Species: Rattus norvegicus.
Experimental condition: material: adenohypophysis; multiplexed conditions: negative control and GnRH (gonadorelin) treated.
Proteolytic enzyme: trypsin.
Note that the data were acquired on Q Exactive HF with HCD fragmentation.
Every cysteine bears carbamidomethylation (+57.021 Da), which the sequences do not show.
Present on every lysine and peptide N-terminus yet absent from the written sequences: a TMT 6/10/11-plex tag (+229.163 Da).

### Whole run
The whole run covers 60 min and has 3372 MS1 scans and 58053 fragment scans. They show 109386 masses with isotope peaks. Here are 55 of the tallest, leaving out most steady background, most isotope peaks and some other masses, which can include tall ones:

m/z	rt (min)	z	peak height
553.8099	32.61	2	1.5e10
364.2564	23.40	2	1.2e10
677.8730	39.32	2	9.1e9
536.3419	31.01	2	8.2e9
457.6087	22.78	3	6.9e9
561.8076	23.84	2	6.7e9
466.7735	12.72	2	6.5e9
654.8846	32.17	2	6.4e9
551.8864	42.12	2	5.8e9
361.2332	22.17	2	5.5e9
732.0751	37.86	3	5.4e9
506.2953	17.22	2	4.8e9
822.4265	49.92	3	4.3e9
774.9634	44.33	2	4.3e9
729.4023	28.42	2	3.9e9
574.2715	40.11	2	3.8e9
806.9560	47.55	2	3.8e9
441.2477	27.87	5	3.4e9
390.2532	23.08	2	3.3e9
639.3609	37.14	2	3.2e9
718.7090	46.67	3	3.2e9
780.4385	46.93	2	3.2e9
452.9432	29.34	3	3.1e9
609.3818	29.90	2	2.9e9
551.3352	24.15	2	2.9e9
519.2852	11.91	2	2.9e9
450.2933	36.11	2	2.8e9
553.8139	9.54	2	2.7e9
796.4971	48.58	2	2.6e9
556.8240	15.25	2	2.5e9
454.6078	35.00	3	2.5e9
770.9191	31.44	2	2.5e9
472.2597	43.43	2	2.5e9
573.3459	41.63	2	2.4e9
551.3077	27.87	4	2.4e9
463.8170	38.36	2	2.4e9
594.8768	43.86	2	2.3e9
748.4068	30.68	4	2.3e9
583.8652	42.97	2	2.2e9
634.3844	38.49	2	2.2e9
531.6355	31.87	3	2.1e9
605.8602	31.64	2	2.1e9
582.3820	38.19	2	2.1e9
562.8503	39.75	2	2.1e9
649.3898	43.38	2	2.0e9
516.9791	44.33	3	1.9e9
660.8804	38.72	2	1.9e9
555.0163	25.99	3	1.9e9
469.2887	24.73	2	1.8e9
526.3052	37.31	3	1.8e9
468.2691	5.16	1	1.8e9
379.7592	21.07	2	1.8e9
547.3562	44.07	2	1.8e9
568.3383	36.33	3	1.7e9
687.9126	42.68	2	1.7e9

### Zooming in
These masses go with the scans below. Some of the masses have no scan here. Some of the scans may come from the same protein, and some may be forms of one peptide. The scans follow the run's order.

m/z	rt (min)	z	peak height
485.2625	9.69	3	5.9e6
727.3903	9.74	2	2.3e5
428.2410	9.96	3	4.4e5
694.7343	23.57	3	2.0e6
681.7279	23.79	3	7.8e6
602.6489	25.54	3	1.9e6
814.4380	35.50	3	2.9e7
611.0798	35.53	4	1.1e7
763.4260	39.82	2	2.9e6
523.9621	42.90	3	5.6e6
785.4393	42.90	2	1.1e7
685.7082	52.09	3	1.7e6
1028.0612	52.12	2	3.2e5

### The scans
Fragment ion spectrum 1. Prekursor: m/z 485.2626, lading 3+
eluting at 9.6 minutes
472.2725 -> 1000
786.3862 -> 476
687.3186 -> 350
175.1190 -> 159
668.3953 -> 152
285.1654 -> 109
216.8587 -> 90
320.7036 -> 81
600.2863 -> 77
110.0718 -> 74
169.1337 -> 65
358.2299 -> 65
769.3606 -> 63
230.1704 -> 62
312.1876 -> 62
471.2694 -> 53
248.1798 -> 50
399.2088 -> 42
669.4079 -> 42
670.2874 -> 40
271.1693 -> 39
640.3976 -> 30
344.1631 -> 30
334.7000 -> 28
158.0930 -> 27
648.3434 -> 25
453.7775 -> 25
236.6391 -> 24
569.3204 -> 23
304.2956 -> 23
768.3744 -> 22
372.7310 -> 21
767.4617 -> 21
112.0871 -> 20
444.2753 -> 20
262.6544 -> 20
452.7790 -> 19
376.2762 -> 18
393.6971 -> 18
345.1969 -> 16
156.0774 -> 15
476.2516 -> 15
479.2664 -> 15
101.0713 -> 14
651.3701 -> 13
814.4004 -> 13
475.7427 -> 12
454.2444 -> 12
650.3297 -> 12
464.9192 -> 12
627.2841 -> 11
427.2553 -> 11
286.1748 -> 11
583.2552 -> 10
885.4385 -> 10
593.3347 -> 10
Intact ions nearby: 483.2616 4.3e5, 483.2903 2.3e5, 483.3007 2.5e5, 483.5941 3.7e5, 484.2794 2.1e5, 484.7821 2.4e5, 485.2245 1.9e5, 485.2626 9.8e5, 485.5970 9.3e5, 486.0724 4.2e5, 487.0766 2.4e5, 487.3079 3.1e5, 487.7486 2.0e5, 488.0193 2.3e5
Fragment matches: y1+ +R 175.12 | y3+ +SH 399.21 | y5+ +NS 600.29 | y6+ +S 687.32 | y6++ 344.16 | y7+ +V 786.39 | y7++ 393.70 | b1+ +Q 358.23 | b2+ +N 472.27 | b3+ +P 569.32 | b4+ +V 668.40 | b5+ +V 767.46 | y1-NH3+ 158.09 | y5-NH3+ 583.26 | y6-NH3+ 670.29 | y7-H2O+ 768.37 | y7-NH3+ 769.36 | b4-NH3+ 651.37 | a2+ 444.28 | a4+ 640.40 | int. VVS 286.17 | imm. Q 101.07 | imm. H 110.07 | imm. R-NH3 112.09 | intact tag 230.17
Leading candidate: QNPVVSNSSHR (prob. 0.99)
Source protein: Target of myb1 homolog (Chicken) (Tom1, Q5XI21)

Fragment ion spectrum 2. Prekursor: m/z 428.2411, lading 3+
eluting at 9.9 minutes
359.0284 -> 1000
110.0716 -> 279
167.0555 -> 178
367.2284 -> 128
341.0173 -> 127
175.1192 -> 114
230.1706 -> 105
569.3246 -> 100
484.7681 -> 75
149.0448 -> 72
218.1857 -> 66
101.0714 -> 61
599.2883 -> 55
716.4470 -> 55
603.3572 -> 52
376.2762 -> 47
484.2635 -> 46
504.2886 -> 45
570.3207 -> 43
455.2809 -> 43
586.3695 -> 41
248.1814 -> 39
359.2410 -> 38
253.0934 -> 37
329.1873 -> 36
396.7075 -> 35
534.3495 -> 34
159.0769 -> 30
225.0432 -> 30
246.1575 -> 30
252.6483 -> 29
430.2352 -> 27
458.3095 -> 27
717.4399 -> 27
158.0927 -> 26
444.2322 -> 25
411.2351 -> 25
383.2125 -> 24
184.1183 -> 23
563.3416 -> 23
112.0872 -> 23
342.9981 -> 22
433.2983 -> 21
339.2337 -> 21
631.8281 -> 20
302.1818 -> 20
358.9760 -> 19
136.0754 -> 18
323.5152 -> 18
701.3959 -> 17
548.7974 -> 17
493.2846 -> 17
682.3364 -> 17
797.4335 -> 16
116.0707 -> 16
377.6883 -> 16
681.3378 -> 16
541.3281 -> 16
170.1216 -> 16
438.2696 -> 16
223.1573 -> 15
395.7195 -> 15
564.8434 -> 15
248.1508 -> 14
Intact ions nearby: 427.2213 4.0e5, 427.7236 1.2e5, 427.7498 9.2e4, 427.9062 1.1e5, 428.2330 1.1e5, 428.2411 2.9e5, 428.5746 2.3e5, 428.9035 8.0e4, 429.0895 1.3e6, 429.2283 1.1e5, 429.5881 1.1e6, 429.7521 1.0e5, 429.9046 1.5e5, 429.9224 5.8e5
Fragment matches: y1+ +R 175.12 | y2+ +A 246.16 | y3+ +I 359.24 | y4+ +V 458.31 | y6+ +GA 586.37 | y7+ +N[Deamidated] 701.40 | b1+ +H 367.23 | b1++ 184.12 | b2++ +Q 248.15 | b5++ +SN[Deamidated]G 377.69 | y1-NH3+ 158.09 | a1+ 339.23 | imm. Q 101.07 | imm. H 110.07 | imm. R-NH3 112.09 | intact tag 230.17
Leading candidate: HQSN[Deamidated]GAVIAR (prob. 0.98)
Source protein: Phosphatidylinositol-3,5-bisphosphate 3-phosphatase MTMR3 (Mtmr3, Q5PQT2)

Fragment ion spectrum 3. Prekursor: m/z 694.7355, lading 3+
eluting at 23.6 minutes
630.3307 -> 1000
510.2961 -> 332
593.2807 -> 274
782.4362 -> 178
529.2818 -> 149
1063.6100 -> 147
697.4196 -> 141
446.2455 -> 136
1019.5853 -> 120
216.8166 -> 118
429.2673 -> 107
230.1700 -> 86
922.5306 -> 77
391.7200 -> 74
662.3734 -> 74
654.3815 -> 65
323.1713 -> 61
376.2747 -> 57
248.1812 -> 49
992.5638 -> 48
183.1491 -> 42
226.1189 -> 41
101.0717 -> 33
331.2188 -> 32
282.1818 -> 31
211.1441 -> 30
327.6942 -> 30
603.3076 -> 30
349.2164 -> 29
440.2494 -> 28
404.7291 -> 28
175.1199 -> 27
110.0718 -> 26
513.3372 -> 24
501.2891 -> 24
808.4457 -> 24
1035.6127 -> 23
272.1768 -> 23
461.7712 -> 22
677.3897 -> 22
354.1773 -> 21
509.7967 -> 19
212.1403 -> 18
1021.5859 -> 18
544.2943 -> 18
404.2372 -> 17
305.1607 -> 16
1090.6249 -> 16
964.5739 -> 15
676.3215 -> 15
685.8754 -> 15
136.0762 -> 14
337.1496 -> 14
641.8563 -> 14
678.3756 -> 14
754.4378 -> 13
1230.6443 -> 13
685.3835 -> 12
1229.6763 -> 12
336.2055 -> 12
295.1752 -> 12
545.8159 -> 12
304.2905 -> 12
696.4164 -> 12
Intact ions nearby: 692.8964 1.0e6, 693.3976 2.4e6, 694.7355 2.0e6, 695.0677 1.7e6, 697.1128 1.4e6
Fragment matches: y1+ +K 376.27 | y2+ +H 513.34 | y4+ +PS 697.42 | y4++ 349.22 | y6+ +PQ 922.53 | y6++ 461.77 | y7+ +P 1019.59 | y7++ 510.30 | y8+ +A 1090.62 | y8++ 545.82 | b2+ +AQ 429.27 | b4+ +PQ 654.38 | b5+ +Q 782.44 | b7+ +PL 992.56 | b8+ +A 1063.61 | y5-NH3+ 808.45 | y5-H2O++ 404.24 | y5-NH3++ 404.73 | y7-H2O++ 501.29 | a5+ 754.44 | a7+ 964.57 | a8+ 1035.61 | int. PLA 282.18 | int. PPQ 323.17 | int. QPQ 354.18 | imm. Q 101.07 | imm. H 110.07 | intact tag 230.17
Leading candidate: AQPQQPLAPPQPSHK (prob. 0.99)
Source protein: Rap guanine nucleotide exchange factor 2 (Rapgef2, A0ABK0LJJ5)

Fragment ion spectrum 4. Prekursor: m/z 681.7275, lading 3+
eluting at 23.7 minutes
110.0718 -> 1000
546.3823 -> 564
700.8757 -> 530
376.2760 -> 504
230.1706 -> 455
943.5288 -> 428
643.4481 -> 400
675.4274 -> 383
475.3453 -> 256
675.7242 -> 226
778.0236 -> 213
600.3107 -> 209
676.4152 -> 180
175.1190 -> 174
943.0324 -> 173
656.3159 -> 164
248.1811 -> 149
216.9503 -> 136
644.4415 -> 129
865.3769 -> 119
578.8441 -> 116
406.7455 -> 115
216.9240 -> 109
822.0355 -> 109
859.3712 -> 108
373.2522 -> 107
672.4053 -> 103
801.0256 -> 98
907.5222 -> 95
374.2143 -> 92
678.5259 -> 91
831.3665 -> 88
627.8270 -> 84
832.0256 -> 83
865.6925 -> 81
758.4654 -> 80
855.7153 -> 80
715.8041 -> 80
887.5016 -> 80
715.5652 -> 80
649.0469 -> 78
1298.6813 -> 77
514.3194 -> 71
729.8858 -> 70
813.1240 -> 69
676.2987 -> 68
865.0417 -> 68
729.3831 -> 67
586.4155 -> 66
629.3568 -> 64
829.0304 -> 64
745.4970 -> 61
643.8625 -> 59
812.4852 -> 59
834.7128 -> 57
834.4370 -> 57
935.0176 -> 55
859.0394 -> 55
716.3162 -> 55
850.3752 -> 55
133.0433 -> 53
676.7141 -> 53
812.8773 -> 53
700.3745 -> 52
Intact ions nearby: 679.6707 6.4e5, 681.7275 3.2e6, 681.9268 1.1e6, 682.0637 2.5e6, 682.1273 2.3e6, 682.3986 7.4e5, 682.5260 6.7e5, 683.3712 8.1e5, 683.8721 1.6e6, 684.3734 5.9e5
Fragment matches: y1+ +K 376.28 | y3+ +PL 586.42 | y5+ +DG 758.47 | y6+ +E 887.50 | y10+ 1298.68 | b3+ +SAK 745.50 | b3++ 373.25 | b6++ +PGQ 514.32 | b7++ +E 578.84 | b9++ +ED 700.88 | b10++ +G 729.38 | prec-H2O+++ 675.72 | intact tag 230.17 | b10++ isotope 729.89
Leading candidate: SAKPGQEEDGPLK (prob. 0.99)
Source protein: Transcription initiation factor TFIID subunit 6 (Taf6, Q63801)

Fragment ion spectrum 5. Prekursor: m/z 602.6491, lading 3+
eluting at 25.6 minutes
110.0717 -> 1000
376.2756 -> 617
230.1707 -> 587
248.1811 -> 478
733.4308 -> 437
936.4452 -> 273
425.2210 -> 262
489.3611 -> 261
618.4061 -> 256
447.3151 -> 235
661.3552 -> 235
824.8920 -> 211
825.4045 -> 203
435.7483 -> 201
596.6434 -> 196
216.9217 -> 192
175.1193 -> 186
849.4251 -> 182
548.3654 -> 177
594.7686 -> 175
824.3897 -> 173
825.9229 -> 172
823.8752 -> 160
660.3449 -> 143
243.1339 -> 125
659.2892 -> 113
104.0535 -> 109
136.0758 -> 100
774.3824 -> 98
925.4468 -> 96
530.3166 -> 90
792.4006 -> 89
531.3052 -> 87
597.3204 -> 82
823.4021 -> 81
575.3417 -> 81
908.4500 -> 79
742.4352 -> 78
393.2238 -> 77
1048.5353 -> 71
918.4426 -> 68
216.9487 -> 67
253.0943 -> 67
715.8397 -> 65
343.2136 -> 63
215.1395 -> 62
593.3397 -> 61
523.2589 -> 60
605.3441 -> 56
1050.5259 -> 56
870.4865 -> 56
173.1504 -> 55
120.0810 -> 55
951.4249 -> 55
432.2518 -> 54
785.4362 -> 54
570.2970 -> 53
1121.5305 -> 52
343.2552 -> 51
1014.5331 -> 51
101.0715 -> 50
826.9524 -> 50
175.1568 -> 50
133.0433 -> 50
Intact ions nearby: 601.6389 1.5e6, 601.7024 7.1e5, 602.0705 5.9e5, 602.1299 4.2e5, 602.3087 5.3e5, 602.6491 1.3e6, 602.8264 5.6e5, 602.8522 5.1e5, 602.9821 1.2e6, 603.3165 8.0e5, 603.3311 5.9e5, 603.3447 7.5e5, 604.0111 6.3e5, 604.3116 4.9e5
Fragment matches: y1+ +K 376.28 | y2+ +L 489.36 | y3+ +E 618.41 | y4+ +D 733.43 | y5+ +H 870.49 | y5++ 435.75 | y7+ +GS 1014.53 | b3+ +QAT 530.32 | b4+ +M 661.36 | b5+ +M 792.40 | b6+ +G 849.43 | b7+ +S 936.45 | b9++ +HD 594.77 | b10++ +E 659.29 | b11++ +L 715.84 | b5-H2O+ 774.38 | b7-H2O+ 918.44 | a7+ 908.45 | prec-H2O+++ 596.64 | int. EL-CO 215.14 | int. EL 243.13 | int. HD 253.09 | imm. Q 101.07 | imm. M 104.05 | imm. H 110.07 | intact tag 230.17
Leading candidate: QATMMGSHDELK (prob. 0.99)
Source protein: DNA-directed RNA polymerase I subunit RPA1 (Polr1a, O54889)

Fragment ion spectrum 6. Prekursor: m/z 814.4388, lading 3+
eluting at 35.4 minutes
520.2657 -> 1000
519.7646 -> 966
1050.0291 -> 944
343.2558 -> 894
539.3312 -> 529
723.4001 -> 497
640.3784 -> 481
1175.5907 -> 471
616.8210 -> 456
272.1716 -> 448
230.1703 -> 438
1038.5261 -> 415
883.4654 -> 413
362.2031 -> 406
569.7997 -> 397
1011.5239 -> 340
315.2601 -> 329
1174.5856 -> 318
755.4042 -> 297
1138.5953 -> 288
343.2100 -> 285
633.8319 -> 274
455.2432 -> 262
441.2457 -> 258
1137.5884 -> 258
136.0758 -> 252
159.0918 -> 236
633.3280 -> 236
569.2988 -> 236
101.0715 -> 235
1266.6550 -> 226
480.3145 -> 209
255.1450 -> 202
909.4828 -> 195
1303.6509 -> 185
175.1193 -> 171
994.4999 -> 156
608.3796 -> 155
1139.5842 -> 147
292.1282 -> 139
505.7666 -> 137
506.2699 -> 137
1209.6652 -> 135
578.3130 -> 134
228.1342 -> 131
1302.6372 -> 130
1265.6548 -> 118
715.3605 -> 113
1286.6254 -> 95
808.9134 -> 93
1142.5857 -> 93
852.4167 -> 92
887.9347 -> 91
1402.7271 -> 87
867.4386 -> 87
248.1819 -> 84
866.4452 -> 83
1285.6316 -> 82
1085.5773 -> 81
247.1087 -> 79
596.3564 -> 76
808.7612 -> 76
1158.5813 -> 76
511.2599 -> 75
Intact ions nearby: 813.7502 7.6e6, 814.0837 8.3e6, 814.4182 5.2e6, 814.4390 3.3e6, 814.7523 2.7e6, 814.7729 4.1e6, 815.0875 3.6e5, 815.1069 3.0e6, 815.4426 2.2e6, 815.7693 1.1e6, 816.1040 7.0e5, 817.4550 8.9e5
Fragment matches: y1+ +R 175.12 | y2+ +P 272.17 | y3+ +A 343.21 | y11+ 1175.59 | y12++ +G 616.82 | y16++ 808.91 | y17++ +S 852.42 | y18++ +A 887.93 | b1+ +L 343.26 | b10+ 1209.67 | b20++ 1085.58 | y2-NH3+ 255.15 | y11-NH3+ 1158.58 | a1+ 315.26 | prec-NH3+++ 808.76 | intact tag 230.17
Leading candidate: LPNLASPSAEGPPRPCPGAAPR (prob. 0.90)
Source protein: Target of myb1 homolog (Chicken) (Tom1, Q5XI21)

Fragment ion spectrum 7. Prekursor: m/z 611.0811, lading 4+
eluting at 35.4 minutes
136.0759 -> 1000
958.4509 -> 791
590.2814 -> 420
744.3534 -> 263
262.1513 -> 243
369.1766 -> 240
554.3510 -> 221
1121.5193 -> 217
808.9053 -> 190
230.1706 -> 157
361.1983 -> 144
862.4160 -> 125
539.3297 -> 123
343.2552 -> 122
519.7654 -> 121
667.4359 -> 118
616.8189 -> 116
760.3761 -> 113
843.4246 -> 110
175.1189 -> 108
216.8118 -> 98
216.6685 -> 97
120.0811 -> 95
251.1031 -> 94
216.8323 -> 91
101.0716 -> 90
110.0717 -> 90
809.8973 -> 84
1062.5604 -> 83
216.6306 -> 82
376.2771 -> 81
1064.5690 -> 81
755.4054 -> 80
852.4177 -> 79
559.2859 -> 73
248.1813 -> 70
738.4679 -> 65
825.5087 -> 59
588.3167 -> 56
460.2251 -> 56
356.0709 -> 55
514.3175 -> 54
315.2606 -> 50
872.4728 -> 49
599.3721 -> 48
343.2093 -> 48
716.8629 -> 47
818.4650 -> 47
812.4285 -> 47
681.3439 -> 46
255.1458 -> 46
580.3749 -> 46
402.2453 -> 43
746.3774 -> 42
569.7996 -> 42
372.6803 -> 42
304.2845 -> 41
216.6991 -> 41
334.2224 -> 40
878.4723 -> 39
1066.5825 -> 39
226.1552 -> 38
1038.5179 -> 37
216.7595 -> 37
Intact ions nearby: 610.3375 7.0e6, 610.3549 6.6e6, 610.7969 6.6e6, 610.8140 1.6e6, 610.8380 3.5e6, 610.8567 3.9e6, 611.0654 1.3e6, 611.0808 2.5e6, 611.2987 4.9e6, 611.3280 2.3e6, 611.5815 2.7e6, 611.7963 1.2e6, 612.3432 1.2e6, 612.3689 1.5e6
The same neutral mass as scan 6, in a different charge state and at about the same time. Shared peaks include that scan's b1+, y1+, y3+, y12++, y16++ and y17++.
Fragment matches: y1+ +R 175.12 | y3+ +AP 343.21 | y11++ 588.32 | y12++ +G 616.82 | y13++ +E 681.34 | y14++ +A 716.86 | y15++ +S 760.38 | y16++ +P 808.91 | y17++ +S 852.42 | b1+ +L 343.26 | b3+ +PN 554.35 | b4+ +L 667.44 | b5+ +A 738.47 | b6+ +S 825.51 | y2-NH3+ 255.15 | y17-H2O++ 843.42 | a1+ 315.26 | intact tag 230.17
Leading candidate: LPNLASPSAEGPPRPCPGAAPR (prob. 0.99)
Source protein: Target of myb1 homolog (Chicken) (Tom1, Q5XI21)
Likely co-fragmented peptide: NAVTQEFGPVPDTAR [z=3] - b3+ 514.32 | y5+ 559.29 | y7+ 755.41 | y8+ 812.43 | b6+ 872.47

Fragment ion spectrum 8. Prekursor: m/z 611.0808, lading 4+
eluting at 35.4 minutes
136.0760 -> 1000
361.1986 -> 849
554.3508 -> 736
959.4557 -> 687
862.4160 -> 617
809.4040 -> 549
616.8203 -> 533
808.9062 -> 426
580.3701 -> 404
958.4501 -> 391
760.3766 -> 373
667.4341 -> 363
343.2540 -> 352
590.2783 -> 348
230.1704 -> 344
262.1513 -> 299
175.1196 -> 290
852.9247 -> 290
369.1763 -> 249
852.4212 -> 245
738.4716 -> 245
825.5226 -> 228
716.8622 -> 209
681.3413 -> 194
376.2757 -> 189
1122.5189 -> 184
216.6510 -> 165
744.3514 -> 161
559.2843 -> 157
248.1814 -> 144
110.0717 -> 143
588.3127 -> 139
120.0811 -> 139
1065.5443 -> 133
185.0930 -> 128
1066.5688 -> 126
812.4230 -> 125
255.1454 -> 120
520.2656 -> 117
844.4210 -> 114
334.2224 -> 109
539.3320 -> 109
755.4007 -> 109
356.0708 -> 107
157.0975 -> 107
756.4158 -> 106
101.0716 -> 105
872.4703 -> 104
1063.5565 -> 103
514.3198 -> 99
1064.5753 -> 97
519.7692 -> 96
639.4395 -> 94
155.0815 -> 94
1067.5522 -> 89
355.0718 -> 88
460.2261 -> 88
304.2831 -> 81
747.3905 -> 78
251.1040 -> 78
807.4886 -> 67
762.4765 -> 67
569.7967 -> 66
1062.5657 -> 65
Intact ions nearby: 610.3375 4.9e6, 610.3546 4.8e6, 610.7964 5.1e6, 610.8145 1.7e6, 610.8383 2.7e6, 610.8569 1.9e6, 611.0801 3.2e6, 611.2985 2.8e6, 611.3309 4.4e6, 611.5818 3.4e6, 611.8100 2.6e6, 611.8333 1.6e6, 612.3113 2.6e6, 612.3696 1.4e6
The same neutral mass as scan 6, at another charge and at about the same time. Shared peaks include that scan's b1+, y1+, y12++, y16++ and y17++.
Fragment matches: y1+ +R 175.12 | y11++ 588.31 | y12++ +G 616.82 | y13++ +E 681.34 | y14++ +A 716.86 | y15++ +S 760.38 | y16++ +P 808.91 | y17++ +S 852.42 | b1+ +L 343.25 | b3+ +PN 554.35 | b4+ +L 667.43 | b5+ +A 738.47 | y2-NH3+ 255.15 | b6-H2O+ 807.49 | a4+ 639.44 | intact tag 230.17 | y16++ isotope 809.40 | y17++ isotope 852.92
Leading candidate: LPNLASPSAEGPPRPCPGAAPR (prob. 0.99)
Source protein: Target of myb1 homolog (Chicken) (Tom1, Q5XI21)
Likely co-fragmented peptide: NAVTQEFGPVPDTAR [z=3] - b3+ 514.32 | y5+ 559.28 | y7+ 755.40 | y8+ 812.42 | b6+ 872.47

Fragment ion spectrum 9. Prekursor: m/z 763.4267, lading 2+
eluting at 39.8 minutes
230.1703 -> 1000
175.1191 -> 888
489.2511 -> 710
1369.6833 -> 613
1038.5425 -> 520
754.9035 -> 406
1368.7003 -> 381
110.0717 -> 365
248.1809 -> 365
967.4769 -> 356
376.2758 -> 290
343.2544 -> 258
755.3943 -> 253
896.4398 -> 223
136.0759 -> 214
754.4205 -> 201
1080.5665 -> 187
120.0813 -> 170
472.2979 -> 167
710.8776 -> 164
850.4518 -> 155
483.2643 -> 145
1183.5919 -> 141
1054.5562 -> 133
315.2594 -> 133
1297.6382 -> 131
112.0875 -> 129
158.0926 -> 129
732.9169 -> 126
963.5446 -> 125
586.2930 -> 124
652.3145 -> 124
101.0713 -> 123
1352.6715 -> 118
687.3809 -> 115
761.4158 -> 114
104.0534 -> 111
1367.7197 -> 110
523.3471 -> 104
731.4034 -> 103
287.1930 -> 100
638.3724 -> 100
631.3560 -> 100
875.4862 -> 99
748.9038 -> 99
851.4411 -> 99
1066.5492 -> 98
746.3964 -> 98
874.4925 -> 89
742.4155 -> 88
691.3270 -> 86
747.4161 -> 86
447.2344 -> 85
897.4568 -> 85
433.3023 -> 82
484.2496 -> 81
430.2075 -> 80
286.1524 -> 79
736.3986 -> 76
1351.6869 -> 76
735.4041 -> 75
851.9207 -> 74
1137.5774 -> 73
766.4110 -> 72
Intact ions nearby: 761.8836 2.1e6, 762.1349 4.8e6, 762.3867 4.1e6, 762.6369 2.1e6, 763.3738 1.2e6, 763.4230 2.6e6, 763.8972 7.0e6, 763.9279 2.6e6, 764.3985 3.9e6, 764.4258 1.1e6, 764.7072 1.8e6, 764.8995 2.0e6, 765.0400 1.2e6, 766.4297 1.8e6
Fragment matches: y1+ +R 175.12 | y9+ 1054.56 | y10+ +E 1183.59 | b1+ +L 343.25 | b2+ +E 472.30 | b4+ +SQ 687.38 | b5+ +Y 850.45 | b6+ +L 963.54 | y1-NH3+ 158.09 | a1+ 315.26 | prec-H2O++ 754.42 | imm. Q 101.07 | imm. R-NH3 112.09 | imm. Y 136.08 | intact tag 230.17
Leading candidate: LESQYLTSSLR (prob. 0.99)
Source protein: Phosphatidylinositol-3,5-bisphosphate 3-phosphatase MTMR3 (Mtmr3, Q5PQT2)
Likely co-fragmented peptide: GSDYLMALGSQR [z=2] - y4+ 447.23 | b3+ 489.25 | y6+ 631.36 | b4+ 652.31 | b6+ 896.44 | b7+ 967.48 | y9+ 1038.54 | b8+ 1080.57 | b9+ 1137.58 | b11+ 1352.67

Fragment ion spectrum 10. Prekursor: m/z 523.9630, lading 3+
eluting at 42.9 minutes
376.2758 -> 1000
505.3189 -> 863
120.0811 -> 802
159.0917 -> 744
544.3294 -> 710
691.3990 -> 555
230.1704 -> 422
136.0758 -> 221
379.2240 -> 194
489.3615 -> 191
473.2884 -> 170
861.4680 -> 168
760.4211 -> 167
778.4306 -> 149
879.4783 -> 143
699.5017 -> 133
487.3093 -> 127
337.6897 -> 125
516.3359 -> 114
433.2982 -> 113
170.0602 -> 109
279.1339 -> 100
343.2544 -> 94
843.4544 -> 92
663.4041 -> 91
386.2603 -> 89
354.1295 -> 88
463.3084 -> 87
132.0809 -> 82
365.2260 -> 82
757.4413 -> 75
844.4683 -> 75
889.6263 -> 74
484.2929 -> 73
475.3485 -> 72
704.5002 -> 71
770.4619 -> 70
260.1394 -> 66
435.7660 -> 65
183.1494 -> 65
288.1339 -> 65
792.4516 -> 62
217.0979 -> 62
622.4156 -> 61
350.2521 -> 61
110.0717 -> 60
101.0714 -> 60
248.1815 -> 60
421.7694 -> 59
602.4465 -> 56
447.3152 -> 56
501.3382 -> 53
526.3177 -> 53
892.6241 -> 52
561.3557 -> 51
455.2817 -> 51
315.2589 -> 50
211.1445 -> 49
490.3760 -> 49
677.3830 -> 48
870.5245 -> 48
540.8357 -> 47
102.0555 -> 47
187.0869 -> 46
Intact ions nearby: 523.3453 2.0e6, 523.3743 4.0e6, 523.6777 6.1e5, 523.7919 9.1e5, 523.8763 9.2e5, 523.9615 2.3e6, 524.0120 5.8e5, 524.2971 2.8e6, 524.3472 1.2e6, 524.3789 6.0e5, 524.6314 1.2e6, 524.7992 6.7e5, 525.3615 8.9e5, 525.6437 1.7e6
Fragment matches: y1+ +K 376.28 | y2+ +E 505.32 | y4+ +TW 792.45 | b2+ +GV 386.26 | b3+ +S 473.29 | b4+ +A 544.33 | b5+ +F 691.40 | b6+ +S 778.43 | b7+ +T 879.48 | y2-H2O+ 487.31 | y3-NH3++ 337.69 | b3-H2O+ 455.28 | b4-H2O+ 526.32 | b6-H2O+ 760.42 | b7-H2O+ 861.47 | a4+ 516.34 | a5+ 663.40 | int. TW-CO 260.14 | int. TW 288.13 | imm. E 102.06 | imm. F 120.08 | imm. W 159.09 | intact tag 230.17
Leading candidate: GVSAFSTWEK (prob. 0.99)
Source protein: Transcription elongation regulator 1 (Tcerg1, A0ABK0LU61)

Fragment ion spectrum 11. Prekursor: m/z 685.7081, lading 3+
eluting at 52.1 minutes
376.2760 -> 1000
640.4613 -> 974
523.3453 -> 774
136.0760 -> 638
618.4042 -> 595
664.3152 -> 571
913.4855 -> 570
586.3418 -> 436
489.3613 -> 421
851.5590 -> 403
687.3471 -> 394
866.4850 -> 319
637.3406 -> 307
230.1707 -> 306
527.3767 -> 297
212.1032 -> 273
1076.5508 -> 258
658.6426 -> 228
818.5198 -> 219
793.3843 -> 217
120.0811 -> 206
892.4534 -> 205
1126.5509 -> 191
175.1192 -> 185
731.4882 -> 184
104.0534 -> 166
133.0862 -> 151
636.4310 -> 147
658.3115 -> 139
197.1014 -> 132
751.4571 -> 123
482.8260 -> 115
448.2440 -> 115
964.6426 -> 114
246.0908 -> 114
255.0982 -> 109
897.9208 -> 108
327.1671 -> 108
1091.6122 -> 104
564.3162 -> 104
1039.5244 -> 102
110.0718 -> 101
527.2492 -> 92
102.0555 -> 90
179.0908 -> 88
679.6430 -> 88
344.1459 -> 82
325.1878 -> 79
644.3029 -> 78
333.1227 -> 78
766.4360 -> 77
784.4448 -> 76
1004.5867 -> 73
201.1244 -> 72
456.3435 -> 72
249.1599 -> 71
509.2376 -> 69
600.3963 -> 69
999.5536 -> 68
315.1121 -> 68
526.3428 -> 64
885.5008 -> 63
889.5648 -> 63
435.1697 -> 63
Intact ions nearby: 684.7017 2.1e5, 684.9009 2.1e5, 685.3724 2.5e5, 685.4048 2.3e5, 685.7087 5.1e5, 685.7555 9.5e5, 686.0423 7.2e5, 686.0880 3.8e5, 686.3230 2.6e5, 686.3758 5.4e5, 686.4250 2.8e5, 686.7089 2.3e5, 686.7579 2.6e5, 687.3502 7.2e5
Fragment matches: y1+ +K 376.28 | y2+ +F 523.35 | y3+ +L 636.43 | y4+ +D 751.46 | y5+ +D 866.49 | b3+ +NIE 586.34 | b5+ +PT 784.44 | b6+ +E 913.49 | b7+ +Y 1076.55 | b5-H2O+ 766.44 | int. IDD 344.15 | imm. E 102.06 | imm. F 120.08 | imm. Y 136.08 | intact tag 230.17
Leading candidate: NIEPTEYIDDLFK (prob. 0.99)
Source protein: Rap guanine nucleotide exchange factor 2 (Rapgef2, A0ABK0LJJ5)

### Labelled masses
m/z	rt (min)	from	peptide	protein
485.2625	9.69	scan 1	QNPVVSNSSHR	Tom1
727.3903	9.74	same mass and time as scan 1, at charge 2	QNPVVSNSSHR	Tom1
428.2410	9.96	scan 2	HQSN[Deamidated]GAVIAR	Mtmr3
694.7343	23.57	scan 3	AQPQQPLAPPQPSHK	Rapgef2
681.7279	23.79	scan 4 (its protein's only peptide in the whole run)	SAKPGQEEDGPLK	Taf6 (rests on one peptide)
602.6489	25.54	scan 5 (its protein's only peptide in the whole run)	QATMMGSHDELK	Polr1a (rests on one peptide)
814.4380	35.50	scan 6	LPNLASPSAEGPPRPCPGAAPR	Tom1
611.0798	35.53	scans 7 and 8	LPNLASPSAEGPPRPCPGAAPR	Tom1
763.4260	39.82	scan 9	LESQYLTSSLR	Mtmr3
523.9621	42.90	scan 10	GVSAFSTWEK	Tcerg1
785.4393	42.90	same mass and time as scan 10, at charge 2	GVSAFSTWEK	Tcerg1
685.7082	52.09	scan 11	NIEPTEYIDDLFK	Rapgef2
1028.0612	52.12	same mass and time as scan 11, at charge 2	NIEPTEYIDDLFK	Rapgef2

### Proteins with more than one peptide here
- Scans 1, 6, 7 and 8: 2 peptides of Target of myb1 homolog (Chicken) (Tom1, Q5XI21). These scans cover residues 178-188 and 457-478 of its 492 residues.
- Scans 2 and 9: 2 peptides of Phosphatidylinositol-3,5-bisphosphate 3-phosphatase MTMR3 (Mtmr3, Q5PQT2). These scans cover residues 221-230 and 1052-1062 of its 1194 residues.
- Scans 3 and 11: 2 peptides of Rap guanine nucleotide exchange factor 2 (Rapgef2, A0ABK0LJJ5). These scans cover residues 896-908 and 1195-1209 of its 1657 residues.